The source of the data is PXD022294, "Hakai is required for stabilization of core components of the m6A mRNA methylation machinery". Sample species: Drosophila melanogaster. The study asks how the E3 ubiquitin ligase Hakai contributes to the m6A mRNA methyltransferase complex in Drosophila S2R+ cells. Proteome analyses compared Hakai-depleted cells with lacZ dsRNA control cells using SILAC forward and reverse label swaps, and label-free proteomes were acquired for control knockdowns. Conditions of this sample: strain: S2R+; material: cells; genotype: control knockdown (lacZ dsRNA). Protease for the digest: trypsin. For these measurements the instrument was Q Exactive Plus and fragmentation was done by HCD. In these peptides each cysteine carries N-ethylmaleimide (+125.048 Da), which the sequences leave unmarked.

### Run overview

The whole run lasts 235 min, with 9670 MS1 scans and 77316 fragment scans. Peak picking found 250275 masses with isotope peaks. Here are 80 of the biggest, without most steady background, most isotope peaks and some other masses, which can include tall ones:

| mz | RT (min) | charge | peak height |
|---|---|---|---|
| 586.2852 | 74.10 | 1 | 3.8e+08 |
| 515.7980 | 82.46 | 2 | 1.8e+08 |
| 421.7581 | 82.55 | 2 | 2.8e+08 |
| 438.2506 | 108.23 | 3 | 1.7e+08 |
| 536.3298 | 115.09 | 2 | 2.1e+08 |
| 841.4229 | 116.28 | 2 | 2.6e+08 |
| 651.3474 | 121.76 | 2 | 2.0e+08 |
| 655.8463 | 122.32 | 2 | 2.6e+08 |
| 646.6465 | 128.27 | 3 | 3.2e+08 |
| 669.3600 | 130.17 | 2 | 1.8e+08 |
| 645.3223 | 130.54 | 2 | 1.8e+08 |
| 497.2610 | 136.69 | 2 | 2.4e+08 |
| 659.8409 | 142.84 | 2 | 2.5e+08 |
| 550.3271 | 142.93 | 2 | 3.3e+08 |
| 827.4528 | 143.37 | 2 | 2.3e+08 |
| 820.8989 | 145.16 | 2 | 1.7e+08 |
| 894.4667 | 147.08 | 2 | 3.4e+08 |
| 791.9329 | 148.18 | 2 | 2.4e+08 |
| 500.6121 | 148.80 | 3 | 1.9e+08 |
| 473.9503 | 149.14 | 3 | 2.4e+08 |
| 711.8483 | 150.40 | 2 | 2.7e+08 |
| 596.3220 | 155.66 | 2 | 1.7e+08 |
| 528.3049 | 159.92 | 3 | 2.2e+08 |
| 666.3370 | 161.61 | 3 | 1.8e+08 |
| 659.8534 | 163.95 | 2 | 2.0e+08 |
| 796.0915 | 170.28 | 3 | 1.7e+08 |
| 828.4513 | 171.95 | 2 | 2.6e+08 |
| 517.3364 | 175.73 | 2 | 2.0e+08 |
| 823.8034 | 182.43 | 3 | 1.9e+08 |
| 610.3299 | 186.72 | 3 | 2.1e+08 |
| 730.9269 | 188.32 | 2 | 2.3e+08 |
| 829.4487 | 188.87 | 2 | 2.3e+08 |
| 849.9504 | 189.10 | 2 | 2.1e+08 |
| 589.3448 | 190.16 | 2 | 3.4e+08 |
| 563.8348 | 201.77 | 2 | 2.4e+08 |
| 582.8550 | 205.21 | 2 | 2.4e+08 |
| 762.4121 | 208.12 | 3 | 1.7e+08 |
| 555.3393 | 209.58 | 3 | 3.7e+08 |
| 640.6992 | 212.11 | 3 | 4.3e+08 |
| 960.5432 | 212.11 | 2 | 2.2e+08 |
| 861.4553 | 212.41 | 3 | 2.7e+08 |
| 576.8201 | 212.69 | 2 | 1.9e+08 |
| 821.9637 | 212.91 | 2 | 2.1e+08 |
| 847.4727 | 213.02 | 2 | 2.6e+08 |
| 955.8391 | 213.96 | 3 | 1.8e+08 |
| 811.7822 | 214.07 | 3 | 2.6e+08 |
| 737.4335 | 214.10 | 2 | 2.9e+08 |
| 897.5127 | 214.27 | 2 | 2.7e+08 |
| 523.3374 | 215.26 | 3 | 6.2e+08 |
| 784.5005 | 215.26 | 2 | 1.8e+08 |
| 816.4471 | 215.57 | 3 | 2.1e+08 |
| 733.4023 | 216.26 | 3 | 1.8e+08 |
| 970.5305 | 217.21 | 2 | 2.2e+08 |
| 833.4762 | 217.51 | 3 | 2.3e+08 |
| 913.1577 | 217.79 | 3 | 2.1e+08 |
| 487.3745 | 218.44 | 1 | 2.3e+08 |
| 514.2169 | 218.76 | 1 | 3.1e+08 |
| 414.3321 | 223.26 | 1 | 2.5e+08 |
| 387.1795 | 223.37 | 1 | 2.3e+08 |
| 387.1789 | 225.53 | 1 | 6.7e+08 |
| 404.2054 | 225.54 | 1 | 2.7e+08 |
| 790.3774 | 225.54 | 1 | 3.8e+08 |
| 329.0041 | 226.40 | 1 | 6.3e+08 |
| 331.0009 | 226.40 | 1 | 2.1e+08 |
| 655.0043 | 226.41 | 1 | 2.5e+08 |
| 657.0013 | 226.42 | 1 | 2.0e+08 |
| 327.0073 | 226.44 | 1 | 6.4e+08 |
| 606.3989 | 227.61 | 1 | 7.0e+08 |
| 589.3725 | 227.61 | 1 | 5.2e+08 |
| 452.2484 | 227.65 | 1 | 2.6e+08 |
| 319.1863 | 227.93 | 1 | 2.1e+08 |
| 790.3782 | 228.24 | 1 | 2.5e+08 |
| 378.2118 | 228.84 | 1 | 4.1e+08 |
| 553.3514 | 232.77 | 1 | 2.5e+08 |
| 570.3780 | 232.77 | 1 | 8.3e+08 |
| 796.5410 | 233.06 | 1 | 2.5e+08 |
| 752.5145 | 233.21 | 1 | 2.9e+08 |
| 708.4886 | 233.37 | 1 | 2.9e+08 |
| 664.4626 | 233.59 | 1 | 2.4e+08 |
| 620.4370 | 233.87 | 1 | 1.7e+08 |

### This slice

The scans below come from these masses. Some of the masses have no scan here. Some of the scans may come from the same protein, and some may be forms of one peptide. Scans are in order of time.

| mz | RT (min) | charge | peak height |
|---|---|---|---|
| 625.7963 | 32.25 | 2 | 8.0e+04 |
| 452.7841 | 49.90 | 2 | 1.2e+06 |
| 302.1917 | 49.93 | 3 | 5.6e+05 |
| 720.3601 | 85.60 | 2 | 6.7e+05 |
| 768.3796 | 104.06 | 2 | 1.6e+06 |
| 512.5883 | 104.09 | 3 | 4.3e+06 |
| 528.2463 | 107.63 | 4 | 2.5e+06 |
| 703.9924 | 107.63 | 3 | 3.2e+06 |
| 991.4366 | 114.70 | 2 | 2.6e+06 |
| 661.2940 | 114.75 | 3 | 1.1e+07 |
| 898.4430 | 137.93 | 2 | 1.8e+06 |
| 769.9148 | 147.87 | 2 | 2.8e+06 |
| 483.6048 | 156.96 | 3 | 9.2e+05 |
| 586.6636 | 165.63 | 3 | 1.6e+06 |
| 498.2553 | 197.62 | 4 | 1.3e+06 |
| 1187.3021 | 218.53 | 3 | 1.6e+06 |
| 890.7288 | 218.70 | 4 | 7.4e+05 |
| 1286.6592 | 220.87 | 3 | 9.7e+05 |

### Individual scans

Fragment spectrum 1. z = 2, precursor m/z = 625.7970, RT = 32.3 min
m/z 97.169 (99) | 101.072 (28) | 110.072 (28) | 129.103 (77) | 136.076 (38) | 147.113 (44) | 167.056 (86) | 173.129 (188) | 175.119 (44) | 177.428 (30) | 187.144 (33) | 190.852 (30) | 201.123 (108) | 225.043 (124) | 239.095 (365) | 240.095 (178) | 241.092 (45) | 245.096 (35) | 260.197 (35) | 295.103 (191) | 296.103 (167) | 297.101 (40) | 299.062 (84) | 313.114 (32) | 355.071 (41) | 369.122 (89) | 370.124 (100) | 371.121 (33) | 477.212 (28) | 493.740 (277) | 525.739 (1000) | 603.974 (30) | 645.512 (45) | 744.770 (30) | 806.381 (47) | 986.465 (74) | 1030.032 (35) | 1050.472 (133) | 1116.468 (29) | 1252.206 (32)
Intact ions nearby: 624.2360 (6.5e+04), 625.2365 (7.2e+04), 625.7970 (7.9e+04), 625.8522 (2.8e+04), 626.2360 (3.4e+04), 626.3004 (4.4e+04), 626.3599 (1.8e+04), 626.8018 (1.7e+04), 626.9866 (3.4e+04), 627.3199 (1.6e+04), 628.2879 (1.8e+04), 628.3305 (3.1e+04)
Leading candidate: no reliable match

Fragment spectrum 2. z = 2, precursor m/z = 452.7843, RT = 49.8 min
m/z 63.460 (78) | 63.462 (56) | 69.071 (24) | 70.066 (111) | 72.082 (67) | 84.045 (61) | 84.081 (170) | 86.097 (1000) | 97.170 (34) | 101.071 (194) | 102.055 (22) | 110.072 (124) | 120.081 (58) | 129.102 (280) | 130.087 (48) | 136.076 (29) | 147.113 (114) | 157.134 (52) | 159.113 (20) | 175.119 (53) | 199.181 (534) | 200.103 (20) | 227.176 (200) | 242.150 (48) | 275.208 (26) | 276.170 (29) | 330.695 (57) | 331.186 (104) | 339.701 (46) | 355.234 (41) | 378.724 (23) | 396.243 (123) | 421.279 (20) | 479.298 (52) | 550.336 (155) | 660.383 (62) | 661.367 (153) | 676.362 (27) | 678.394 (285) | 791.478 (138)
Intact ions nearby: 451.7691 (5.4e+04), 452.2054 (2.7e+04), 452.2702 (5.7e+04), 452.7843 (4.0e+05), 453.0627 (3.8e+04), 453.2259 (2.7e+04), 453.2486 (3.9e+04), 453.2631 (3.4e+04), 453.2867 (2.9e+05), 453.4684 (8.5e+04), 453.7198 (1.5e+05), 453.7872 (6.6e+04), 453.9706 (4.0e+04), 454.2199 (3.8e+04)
Leading candidate: ILQAGFKK
Certainty: near certain, 99%
Annotation: 84.045: imm(Q-NH3) | 84.081: imm(K-NH3) | 86.097: imm(L/I) | 101.071: imm(Q) | 120.081: imm(F) | 129.102: y1-H2O | 130.087: y1-NH3 | 147.113: y1 | 199.181: a2 | 200.103: internal QA | 227.176: b2 | 242.150: internal LQ | 275.208: y2 | 276.170: internal FK | 331.186: y6-NH3 2+ | 339.701: y6 2+ | 355.234: b3 | 396.243: y7 2+ | 479.298: y4 | 550.336: y5 | 661.367: y6-NH3 | 678.394: y6 | 791.478: y7

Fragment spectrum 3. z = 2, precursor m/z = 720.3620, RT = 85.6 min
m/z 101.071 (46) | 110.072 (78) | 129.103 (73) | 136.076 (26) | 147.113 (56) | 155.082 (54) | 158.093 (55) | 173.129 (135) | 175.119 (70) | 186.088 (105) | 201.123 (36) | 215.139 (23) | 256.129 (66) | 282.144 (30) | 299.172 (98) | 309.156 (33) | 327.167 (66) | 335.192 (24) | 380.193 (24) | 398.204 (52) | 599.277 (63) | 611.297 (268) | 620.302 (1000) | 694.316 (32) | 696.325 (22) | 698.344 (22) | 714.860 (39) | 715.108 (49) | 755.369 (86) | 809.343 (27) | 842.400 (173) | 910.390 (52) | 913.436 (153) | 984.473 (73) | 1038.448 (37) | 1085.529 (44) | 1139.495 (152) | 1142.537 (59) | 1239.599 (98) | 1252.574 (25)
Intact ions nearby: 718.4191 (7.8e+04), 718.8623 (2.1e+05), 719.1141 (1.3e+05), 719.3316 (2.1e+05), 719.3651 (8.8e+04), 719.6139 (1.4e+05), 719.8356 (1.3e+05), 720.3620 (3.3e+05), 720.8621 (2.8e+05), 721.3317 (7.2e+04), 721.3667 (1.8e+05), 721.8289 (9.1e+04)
Leading candidate: SLPGTAASGVSSSYR
Certainty: near certain, 99%
Annotation: 136.076: imm(Y) | 155.082: internal PG | 158.093: y1-NH3 | 173.129: a2 | 175.119: y1 | 201.123: b2 | 256.129: internal PGT | 327.167: internal PGTA | 398.204: internal PGTAA | 599.277: y5 | 611.297: y13-H2O 2+ | 620.302: y13 2+ | 698.344: y6 | 755.369: y7 | 842.400: y8 | 913.436: y9 | 984.473: y10 | 1085.529: y11 | 1142.537: y12 | 1239.599: y13
Likely also present: NAITQTDNEFER/2 at m/z 719.33, with 186.088: b2 | 299.172: b3 | 694.316: y5 | 809.343: y6 | 910.390: y7 | 1038.448: y8 | 1139.495: y9 | 1252.574: y10

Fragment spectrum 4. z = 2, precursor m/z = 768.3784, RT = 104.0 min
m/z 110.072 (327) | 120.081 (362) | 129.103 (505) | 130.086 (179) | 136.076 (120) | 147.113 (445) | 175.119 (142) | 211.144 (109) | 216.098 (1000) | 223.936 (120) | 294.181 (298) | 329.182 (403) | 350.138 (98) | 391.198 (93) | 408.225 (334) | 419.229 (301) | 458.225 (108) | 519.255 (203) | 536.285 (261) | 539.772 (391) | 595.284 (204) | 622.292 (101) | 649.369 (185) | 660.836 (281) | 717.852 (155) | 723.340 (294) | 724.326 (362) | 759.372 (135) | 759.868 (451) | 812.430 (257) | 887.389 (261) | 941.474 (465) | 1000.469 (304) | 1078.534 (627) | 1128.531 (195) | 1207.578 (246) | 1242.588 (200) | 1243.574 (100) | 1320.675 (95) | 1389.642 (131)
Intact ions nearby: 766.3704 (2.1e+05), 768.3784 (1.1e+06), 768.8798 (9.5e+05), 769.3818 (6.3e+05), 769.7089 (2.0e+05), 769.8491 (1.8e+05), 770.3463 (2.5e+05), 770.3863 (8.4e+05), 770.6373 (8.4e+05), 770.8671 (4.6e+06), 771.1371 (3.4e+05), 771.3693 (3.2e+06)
Leading candidate: TNLEHEYIQNFK
Certainty: near certain, 99%
Annotation: 110.072: imm(H) | 120.081: imm(F) | 129.103: y1-H2O | 130.086: y1-NH3 | 136.076: imm(Y) | 147.113: y1 | 216.098: b2 | 294.181: y2 | 329.182: b3 | 391.198: y3-NH3 | 408.225: y3 | 458.225: b4 | 519.255: y4-NH3 | 536.285: y4 | 539.772: y8 2+ | 595.284: b5 | 649.369: y5 | 660.836: y10 2+ | 717.852: y11 2+ | 724.326: b6 | 759.372: p-H2O 2+ | 759.868: p-NH3 2+ | 812.430: y6 | 887.389: b7 | 941.474: y7 | 1000.469: b8 | 1078.534: y8 | 1128.531: b9 | 1207.578: y9 | 1242.588: b10 | 1320.675: y10 | 1389.642: b11

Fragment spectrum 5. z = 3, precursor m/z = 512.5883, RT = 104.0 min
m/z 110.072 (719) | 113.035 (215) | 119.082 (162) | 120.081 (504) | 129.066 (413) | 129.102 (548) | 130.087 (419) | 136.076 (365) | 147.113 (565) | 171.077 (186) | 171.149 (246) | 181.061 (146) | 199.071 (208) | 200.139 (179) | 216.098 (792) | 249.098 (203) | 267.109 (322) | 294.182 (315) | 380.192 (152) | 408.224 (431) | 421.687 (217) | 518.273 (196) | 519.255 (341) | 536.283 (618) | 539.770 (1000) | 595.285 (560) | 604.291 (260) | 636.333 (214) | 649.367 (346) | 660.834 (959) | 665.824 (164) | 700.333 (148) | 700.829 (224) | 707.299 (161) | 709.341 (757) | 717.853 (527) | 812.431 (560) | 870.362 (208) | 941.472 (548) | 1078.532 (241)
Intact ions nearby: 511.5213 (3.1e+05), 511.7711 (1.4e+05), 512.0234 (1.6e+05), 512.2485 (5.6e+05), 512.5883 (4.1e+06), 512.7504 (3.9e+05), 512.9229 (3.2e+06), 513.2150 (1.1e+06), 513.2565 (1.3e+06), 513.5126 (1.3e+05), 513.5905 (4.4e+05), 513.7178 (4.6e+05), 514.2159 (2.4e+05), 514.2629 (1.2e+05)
Same neutral mass as scan 4, at another charge and at about the same time. Shared peaks include scan 4's y4, y5, y6, y7, y8, y8 2+, y10 2+ and y11 2+.
Leading candidate: TNLEHEYIQNFK
Certainty: near certain, 99%
Annotation: 110.072: imm(H) | 120.081: imm(F) | 129.102: y1-H2O | 130.087: y1-NH3 | 136.076: imm(Y) | 147.113: y1 | 199.071: b2-NH3 | 216.098: b2 | 249.098: internal EH-H2O | 267.109: internal EH | 294.182: y2 | 380.192: internal LEH | 408.224: y3 | 518.273: y4-H2O | 519.255: y4-NH3 | 536.283: y4 | 539.770: y8 2+ | 595.285: b5 | 604.291: y9 2+ | 649.367: y5 | 660.834: y10 2+ | 707.299: b6-NH3 | 709.341: y11-NH3 2+ | 717.853: y11 2+ | 812.431: y6 | 870.362: b7-NH3 | 941.472: y7 | 1078.532: y8

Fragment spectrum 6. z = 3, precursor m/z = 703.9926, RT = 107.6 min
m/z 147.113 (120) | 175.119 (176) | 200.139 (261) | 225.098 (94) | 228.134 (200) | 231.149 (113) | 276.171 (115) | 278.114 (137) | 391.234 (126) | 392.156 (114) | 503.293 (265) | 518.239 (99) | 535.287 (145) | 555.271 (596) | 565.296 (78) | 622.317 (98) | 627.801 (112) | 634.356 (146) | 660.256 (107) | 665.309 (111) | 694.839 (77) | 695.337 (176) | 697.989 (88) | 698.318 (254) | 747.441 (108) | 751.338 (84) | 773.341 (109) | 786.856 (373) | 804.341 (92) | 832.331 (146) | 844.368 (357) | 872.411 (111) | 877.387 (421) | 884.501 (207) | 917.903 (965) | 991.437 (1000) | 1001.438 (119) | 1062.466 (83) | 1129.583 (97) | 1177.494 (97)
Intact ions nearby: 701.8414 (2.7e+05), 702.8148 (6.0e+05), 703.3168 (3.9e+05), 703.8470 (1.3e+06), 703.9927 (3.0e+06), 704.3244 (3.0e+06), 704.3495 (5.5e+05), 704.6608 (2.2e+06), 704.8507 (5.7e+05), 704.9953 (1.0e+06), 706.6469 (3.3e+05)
Leading candidate: KFFDANYDGRDYDASAVR
Certainty: near certain, 99%
Annotation: 175.119: y1 | 276.171: b2 | 503.293: y5 | 555.271: y10 2+ | 697.989: p-H2O 3+ | 698.318: p-NH3 3+ | 751.338: y13 2+ | 786.856: y14 2+ | 804.341: b13 2+ | 844.368: y15 2+ | 917.903: y16 2+ | 991.437: y17 2+ | 1001.438: b8
Likely also present: YNNMHIVGSPFK/2 at m/z 703.85, with 147.113: y1 | 278.114: b2 | 391.234: y3 | 392.156: b3 | 535.287: y5 | 634.356: y6 | 660.256: b5 | 747.441: y7 | 773.341: b6 | 872.411: b7 | 884.501: y8 | 1129.583: y10

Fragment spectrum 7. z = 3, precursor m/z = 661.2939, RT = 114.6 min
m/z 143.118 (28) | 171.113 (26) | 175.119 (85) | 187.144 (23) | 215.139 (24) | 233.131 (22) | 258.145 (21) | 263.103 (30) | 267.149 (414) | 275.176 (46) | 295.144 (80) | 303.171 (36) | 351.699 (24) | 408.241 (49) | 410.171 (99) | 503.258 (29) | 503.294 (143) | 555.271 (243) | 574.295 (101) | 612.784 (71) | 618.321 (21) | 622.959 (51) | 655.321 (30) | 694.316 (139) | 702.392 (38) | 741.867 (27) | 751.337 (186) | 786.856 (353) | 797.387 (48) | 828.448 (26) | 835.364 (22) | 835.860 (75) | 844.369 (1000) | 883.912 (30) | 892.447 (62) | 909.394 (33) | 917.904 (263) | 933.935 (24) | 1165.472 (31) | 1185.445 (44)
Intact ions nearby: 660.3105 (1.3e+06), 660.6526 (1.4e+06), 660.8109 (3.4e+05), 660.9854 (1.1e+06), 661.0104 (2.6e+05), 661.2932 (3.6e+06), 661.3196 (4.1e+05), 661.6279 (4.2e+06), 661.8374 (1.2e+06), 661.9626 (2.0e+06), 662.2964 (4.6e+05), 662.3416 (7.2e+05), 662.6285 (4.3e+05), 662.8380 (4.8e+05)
Relative to scan 6, the neutral mass is about 128.10 Da lighter. Recurring here: scan 6's y1, y5, y10 2+, y13 2+, y14 2+, y15 2+ and y16 2+.
Leading candidate: FFDANYDGRDYDASAVR
Certainty: near certain, 99%
Annotation: 143.118: internal AV-CO | 171.113: internal AV | 175.119: y1 | 258.145: internal SAV | 263.103: internal FD | 267.149: a2 | 295.144: b2 | 410.171: b3 | 503.294: y5 | 555.271: y10 2+ | 612.784: y11 2+ | 618.321: y6 | 694.316: y12 2+ | 751.337: y13 2+ | 786.856: y14 2+ | 835.364: y15-H2O 2+ | 835.860: y15-NH3 2+ | 844.369: y15 2+ | 909.394: y16-NH3 2+ | 917.904: y16 2+

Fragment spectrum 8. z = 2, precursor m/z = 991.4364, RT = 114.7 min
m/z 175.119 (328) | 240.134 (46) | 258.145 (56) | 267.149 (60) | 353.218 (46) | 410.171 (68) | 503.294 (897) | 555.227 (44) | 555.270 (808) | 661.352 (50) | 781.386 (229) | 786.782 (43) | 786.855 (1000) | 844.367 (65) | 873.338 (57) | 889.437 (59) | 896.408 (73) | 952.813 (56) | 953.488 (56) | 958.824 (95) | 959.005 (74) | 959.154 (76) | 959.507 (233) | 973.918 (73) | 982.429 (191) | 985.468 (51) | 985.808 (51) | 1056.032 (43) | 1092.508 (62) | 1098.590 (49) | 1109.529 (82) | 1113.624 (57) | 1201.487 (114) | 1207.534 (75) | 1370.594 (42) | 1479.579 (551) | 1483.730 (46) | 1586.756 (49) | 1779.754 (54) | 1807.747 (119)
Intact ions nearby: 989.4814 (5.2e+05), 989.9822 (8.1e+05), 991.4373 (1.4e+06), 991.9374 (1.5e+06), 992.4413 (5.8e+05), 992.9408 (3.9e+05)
Same neutral mass as scan 7, at another charge and at about the same time. The peaks in common include scan 7's b3, y1, y5, y10 2+, y14 2+ and y15 2+.
Leading candidate: FFDANYDGRDYDASAVR
Certainty: very likely, 90%
Annotation: 175.119: y1 | 240.134: internal SAV-H2O | 258.145: internal SAV | 267.149: a2 | 410.171: b3 | 503.294: y5 | 555.270: y10 2+ | 781.386: y7 | 786.855: y14 2+ | 844.367: y15 2+ | 873.338: b7 | 896.408: y8 | 982.429: p-H2O 2+ | 1092.508: y10-NH3 | 1109.529: y10 | 1201.487: b10 | 1207.534: y11-NH3 | 1370.594: y12-NH3 | 1479.579: b12 | 1779.754: a16 | 1807.747: b16

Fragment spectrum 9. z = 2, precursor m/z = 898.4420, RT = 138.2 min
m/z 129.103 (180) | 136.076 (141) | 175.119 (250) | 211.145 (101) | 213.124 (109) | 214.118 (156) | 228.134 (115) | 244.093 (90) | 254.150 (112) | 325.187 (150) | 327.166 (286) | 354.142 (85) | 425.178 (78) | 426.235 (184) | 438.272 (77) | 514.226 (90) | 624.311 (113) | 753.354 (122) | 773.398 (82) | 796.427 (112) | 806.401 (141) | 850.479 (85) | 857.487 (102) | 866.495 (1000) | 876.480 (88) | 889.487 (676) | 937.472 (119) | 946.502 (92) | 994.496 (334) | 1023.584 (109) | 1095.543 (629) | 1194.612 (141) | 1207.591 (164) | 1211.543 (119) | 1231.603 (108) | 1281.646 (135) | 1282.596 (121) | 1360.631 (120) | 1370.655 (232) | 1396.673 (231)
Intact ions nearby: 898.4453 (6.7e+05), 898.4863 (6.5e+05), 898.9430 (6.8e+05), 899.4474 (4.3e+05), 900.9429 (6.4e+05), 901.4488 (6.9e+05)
Leading candidate: (+42.01)-AVNVYSTNVTSENLSR
Certainty: very likely, 90%
Annotation: 136.076: imm(Y) | 175.119: y1 | 213.124: b2 | 327.166: b3 | 426.235: b4 | 806.401: y7 | 1207.591: y11 | 1370.655: y12

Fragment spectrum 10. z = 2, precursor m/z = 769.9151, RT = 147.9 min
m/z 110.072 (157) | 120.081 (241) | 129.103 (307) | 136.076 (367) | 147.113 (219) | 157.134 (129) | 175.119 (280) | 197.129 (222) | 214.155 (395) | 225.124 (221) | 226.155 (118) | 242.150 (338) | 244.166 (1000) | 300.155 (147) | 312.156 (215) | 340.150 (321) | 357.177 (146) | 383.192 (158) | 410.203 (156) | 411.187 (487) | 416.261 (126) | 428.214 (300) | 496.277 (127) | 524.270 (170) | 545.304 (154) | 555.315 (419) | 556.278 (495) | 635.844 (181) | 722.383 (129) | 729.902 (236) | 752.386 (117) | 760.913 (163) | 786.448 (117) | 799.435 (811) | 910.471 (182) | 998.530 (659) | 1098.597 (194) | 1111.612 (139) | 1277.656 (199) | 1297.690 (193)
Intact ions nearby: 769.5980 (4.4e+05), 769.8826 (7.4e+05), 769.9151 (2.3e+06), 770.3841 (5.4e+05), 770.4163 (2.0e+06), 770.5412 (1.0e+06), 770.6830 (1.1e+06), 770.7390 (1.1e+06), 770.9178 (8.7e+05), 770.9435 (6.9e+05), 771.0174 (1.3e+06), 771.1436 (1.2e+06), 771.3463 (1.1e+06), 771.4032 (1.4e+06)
Leading candidate: QLDAIAQPFPVDPK
Certainty: near certain, 99%
Annotation: 120.081: imm(F) | 129.103: y1-H2O | 147.113: y1 | 197.129: internal PV | 214.155: a2 | 225.124: b2-NH3 | 226.155: y2-H2O | 242.150: b2 | 244.166: y2 | 300.155: internal LDA | 312.156: internal PVD | 340.150: b3-NH3 | 357.177: b3 | 410.203: b4-H2O | 411.187: b4-NH3 | 428.214: b4 | 524.270: b5-NH3 | 555.315: y5 | 556.278: internal PFPVD | 722.383: b7-H2O | 760.913: p-H2O 2+ | 799.435: y7 | 910.471: y8-NH3 | 998.530: y9 | 1111.612: y10 | 1277.656: b12-H2O | 1297.690: y12

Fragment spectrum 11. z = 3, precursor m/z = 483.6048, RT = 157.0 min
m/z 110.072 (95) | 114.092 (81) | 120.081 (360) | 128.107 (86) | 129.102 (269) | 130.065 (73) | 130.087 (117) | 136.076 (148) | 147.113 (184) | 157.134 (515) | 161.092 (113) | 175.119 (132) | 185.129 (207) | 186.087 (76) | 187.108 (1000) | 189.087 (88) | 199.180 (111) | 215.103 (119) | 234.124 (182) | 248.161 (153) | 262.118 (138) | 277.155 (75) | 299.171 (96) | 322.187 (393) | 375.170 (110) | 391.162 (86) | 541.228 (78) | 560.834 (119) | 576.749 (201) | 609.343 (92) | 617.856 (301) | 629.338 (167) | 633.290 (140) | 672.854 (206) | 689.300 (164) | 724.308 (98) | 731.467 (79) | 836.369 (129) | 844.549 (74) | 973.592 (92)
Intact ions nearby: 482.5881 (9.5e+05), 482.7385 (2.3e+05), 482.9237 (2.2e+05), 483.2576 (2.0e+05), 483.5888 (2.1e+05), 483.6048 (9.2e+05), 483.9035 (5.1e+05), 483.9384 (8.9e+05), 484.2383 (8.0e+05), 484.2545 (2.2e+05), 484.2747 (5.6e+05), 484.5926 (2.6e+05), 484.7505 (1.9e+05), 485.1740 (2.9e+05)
Leading candidate: DVNFELIKIETK
Certainty: near certain, 99%
Annotation: 120.081: imm(F) | 129.102: y1-H2O | 130.087: y1-NH3 | 147.113: y1 | 187.108: a2 | 215.103: b2 | 248.161: y2 | 391.162: internal NFE | 560.834: y9 2+ | 609.343: y10-NH3 2+ | 617.856: y10 2+ | 731.467: y6 | 844.549: y7 | 973.592: y8

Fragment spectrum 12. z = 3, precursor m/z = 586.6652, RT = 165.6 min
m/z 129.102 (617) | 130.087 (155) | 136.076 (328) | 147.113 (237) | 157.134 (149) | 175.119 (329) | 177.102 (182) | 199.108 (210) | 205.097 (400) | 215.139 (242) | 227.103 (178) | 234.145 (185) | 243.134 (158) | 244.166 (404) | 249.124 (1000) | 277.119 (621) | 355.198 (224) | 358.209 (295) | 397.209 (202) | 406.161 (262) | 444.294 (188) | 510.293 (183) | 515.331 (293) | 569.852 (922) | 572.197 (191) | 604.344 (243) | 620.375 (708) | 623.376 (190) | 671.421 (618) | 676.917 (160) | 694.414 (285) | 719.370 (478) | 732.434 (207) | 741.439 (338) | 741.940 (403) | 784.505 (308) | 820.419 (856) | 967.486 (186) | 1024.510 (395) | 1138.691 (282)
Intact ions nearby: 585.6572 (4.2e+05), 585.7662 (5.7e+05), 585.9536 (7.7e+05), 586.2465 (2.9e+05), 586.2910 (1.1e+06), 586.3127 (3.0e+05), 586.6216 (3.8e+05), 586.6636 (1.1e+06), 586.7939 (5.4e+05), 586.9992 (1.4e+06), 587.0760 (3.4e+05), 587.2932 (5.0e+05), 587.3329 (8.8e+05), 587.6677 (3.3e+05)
Leading candidate: FEELTPEKLGVAGLVR
Certainty: near certain, 99%
Annotation: 175.119: y1 | 199.108: internal TP | 215.139: internal LT | 227.103: internal PE | 243.134: internal EL | 249.124: a2 | 277.119: b2 | 355.198: internal PEK | 406.161: b3 | 444.294: y4 | 515.331: y5 | 569.852: y11 2+ | 620.375: y12 2+ | 671.421: y7 | 676.917: y13 2+ | 732.434: y14-H2O 2+ | 741.439: y14 2+ | 741.940: y14 2+ isotope | 784.505: y8 | 1138.691: y11
Likely also present: FGFTDFVNPK/2 at m/z 586.29, with 147.113: y1 | 205.097: b2 | 244.166: y2 | 358.209: y3 | 604.344: y5 | 719.370: y6 | 820.419: y7 | 967.486: y8 | 1024.510: y9

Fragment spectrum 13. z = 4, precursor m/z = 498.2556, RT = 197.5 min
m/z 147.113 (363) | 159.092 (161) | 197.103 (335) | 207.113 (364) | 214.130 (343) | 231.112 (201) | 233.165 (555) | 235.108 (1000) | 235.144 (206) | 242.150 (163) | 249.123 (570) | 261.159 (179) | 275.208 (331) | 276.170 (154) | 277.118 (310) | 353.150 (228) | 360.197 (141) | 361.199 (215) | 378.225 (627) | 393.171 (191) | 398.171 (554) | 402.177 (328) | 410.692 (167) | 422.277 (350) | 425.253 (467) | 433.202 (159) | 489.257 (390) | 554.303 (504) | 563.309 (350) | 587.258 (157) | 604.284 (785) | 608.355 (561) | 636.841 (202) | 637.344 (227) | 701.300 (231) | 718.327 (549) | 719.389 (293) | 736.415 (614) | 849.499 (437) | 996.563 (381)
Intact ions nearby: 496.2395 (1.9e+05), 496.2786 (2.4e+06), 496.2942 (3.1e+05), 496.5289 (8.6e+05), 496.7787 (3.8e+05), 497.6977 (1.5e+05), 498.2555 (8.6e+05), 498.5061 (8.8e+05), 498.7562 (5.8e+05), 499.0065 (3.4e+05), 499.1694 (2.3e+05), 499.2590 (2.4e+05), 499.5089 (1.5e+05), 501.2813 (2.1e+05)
Leading candidate: GRFQDNFEFLQWFKK
Certainty: near certain, 99%
Annotation: 147.113: y1 | 159.092: imm(W) | 197.103: b2-NH3 | 214.130: b2 | 233.165: internal FL-CO | 242.150: internal LQ | 249.123: internal FE-CO | 261.159: internal FL | 275.208: y2 | 276.170: internal FK | 277.118: internal FE | 360.197: y5-NH3 2+ | 361.199: b3 | 422.277: y3 | 425.253: y6 2+ | 433.202: b7 2+ | 489.257: b4 | 554.303: y8-H2O 2+ | 563.309: y8 2+ | 587.258: b5-NH3 | 604.284: b5 | 608.355: y4 | 636.841: y9 2+ | 637.344: y9 2+ isotope | 701.300: b6-NH3 | 718.327: b6 | 719.389: y5-NH3 | 736.415: y5 | 849.499: y6 | 996.563: y7

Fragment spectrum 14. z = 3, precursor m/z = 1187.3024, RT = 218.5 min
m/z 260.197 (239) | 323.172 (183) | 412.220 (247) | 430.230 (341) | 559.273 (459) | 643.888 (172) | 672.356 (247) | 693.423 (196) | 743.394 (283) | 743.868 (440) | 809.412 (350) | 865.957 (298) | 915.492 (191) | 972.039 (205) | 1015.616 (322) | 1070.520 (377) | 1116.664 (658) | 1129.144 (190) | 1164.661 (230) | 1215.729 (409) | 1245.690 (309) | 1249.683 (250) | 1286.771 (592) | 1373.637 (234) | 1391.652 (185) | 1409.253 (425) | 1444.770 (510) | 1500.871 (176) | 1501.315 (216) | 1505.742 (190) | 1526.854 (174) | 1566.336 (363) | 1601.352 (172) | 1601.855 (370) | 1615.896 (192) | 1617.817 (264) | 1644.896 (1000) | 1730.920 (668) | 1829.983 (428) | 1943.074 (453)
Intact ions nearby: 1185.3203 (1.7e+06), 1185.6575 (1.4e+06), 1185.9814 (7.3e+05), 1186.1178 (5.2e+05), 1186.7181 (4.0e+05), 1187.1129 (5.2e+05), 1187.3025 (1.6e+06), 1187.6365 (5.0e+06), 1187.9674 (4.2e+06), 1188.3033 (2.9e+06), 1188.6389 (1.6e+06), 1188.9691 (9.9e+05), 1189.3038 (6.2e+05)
Leading candidate: (+42.01)-STKAELACVYASLILVDDDVAVTGEKINTILK
Certainty: very likely, 95%
Annotation: 260.197: y2 | 412.220: b4-H2O | 430.230: b4 | 559.273: b5 | 643.888: y12 2+ | 672.356: b6 | 693.423: y13 2+ | 743.394: b7 | 743.868: b13-H2O 2+ | 809.412: b14 2+ | 865.957: b15 2+ | 915.492: b16 2+ | 972.039: y18 2+ | 1015.616: y9 | 1070.520: b9 | 1116.664: y10 | 1215.729: y11 | 1245.690: y23 2+ | 1286.771: y12 | 1373.637: b12-H2O | 1391.652: b12 | 1409.253: y25 2+ | 1444.770: y26 2+ | 1500.871: y14 | 1501.315: y27 2+ | 1601.352: y29 2+ | 1601.855: y29 2+ isotope | 1615.896: y15 | 1617.817: b14 | 1730.920: b15 | 1829.983: b16 | 1943.074: y18

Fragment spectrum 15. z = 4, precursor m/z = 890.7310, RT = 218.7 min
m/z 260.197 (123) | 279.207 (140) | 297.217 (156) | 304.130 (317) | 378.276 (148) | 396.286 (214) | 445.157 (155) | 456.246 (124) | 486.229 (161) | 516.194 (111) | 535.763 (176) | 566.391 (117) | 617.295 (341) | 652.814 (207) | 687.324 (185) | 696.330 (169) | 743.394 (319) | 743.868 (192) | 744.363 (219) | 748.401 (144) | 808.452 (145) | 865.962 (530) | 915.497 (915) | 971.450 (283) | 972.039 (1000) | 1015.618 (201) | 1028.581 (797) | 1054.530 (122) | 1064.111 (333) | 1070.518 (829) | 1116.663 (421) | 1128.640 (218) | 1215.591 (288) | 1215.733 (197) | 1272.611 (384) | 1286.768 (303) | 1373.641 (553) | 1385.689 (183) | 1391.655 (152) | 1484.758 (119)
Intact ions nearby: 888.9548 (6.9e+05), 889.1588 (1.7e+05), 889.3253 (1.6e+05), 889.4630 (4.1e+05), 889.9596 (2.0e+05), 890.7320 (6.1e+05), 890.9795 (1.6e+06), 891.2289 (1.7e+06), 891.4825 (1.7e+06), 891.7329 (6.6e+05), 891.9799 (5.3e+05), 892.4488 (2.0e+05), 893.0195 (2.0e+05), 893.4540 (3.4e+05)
The same neutral mass as scan 14, at another charge and at about the same time. Shared peaks include scan 14's b15 2+, b16 2+, y2, y9, y10, y11, y12 and y18 2+.
Leading candidate: (+42.01)-STKAELACVYASLILVDDDVAVTGEKINTILK
Certainty: very likely, 90%
Annotation: 260.197: y2 | 445.157: internal VDDD | 486.229: b8 2+ | 535.763: b9 2+ | 617.295: b10 2+ | 652.814: b11 2+ | 687.324: b12-H2O 2+ | 696.330: b12 2+ | 743.394: b7 | 743.868: b13-H2O 2+ | 744.363: b13-NH3 2+ | 808.452: y15 2+ | 865.962: b15 2+ | 915.497: b16 2+ | 971.450: b8 | 972.039: y18 2+ | 1015.618: y9 | 1028.581: y19 2+ | 1070.518: b9 | 1116.663: y10 | 1128.640: y21 2+ | 1215.733: y11 | 1286.768: y12 | 1373.641: b12-H2O | 1391.655: b12

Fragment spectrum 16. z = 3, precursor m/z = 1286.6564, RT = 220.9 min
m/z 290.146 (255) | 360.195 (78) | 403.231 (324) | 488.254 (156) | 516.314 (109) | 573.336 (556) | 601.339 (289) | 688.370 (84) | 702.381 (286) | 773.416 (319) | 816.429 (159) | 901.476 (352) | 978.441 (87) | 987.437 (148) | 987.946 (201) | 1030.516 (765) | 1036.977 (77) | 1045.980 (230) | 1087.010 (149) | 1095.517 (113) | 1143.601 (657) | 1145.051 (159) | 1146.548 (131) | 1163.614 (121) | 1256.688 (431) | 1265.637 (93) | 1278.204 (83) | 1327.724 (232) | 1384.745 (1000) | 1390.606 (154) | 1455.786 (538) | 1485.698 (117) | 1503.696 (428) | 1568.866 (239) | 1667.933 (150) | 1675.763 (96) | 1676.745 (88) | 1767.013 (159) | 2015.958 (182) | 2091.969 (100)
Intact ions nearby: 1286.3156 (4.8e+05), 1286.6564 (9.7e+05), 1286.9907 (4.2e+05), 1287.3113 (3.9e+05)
Leading candidate: LM(+15.99)VQLSQSQDDEIGDGTTGVVVLAGALLEQAEGLIDR picked at isotope +1
Certainty: near certain, 99%
Annotation: 290.146: y2 | 360.195: b3 | 403.231: y3 | 488.254: b4 | 516.314: y4 | 573.336: y5 | 601.339: b5 | 688.370: b6 | 702.381: y6 | 773.416: y7 | 816.429: b7 | 901.476: y8 | 1030.516: y9 | 1143.601: y10 | 1146.548: b10 | 1256.688: y11 | 1327.724: y12 | 1384.745: y13 | 1390.606: b12 | 1455.786: y14 | 1485.698: b13-H2O | 1503.696: b13 | 1568.866: y15 | 1667.933: y16 | 1675.763: b15 | 1767.013: y17

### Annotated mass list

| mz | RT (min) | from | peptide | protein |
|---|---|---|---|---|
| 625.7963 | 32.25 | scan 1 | no label | - |
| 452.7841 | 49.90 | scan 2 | ILQAGFKK | Eb1-RA |
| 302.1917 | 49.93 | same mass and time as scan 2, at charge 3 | ILQAGFKK | Eb1-RA |
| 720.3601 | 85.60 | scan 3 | SLPGTAASGVSSSYR | Eb1-RA |
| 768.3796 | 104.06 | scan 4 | TNLEHEYIQNFK | Eb1-RA |
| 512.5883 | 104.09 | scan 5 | TNLEHEYIQNFK | Eb1-RA |
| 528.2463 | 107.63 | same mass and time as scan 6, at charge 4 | KFFDANYDGRDYDASAVR | Eb1-RA |
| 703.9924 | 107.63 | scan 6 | KFFDANYDGRDYDASAVR | Eb1-RA |
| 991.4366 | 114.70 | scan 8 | FFDANYDGRDYDASAVR | Eb1-RA |
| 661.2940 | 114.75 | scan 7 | FFDANYDGRDYDASAVR | Eb1-RA |
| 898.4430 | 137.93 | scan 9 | (+42.01)-AVNVYSTNVTSENLSR | Eb1-RA |
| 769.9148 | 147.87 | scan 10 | QLDAIAQPFPVDPK | CCT5 |
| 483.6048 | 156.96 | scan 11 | DVNFELIKIETK | CCT5 |
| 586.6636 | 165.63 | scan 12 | FEELTPEKLGVAGLVR | CCT5 |
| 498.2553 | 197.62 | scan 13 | GRFQDNFEFLQWFKK | Eb1-RA |
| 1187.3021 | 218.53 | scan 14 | (+42.01)-STKAELACVYASLILVDDDVAVTGEKINTILK | RpLP1 |
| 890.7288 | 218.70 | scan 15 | (+42.01)-STKAELACVYASLILVDDDVAVTGEKINTILK | RpLP1 |
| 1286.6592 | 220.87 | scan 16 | LM(+15.99)VQLSQSQDDEIGDGTTGVVVLAGALLEQAEGLIDR picked at isotope +1 | CCT5 |

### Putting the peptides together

- Scans 2, 3, 4, 5, 6, 7, 8, 9 and 13: 7 peptides of MIP15933p (Eb1-RA, D3DMK3). These scans cover residues 29-44, 92-111, 126-157 and 171-185 of its 318 residues.
- Scans 10, 11, 12 and 16: 4 peptides of T-complex protein 1 subunit epsilon (CCT5, Q7KKI0). These scans cover residues 91-127, 148-161, 204-215 and 346-361 of its 542 residues.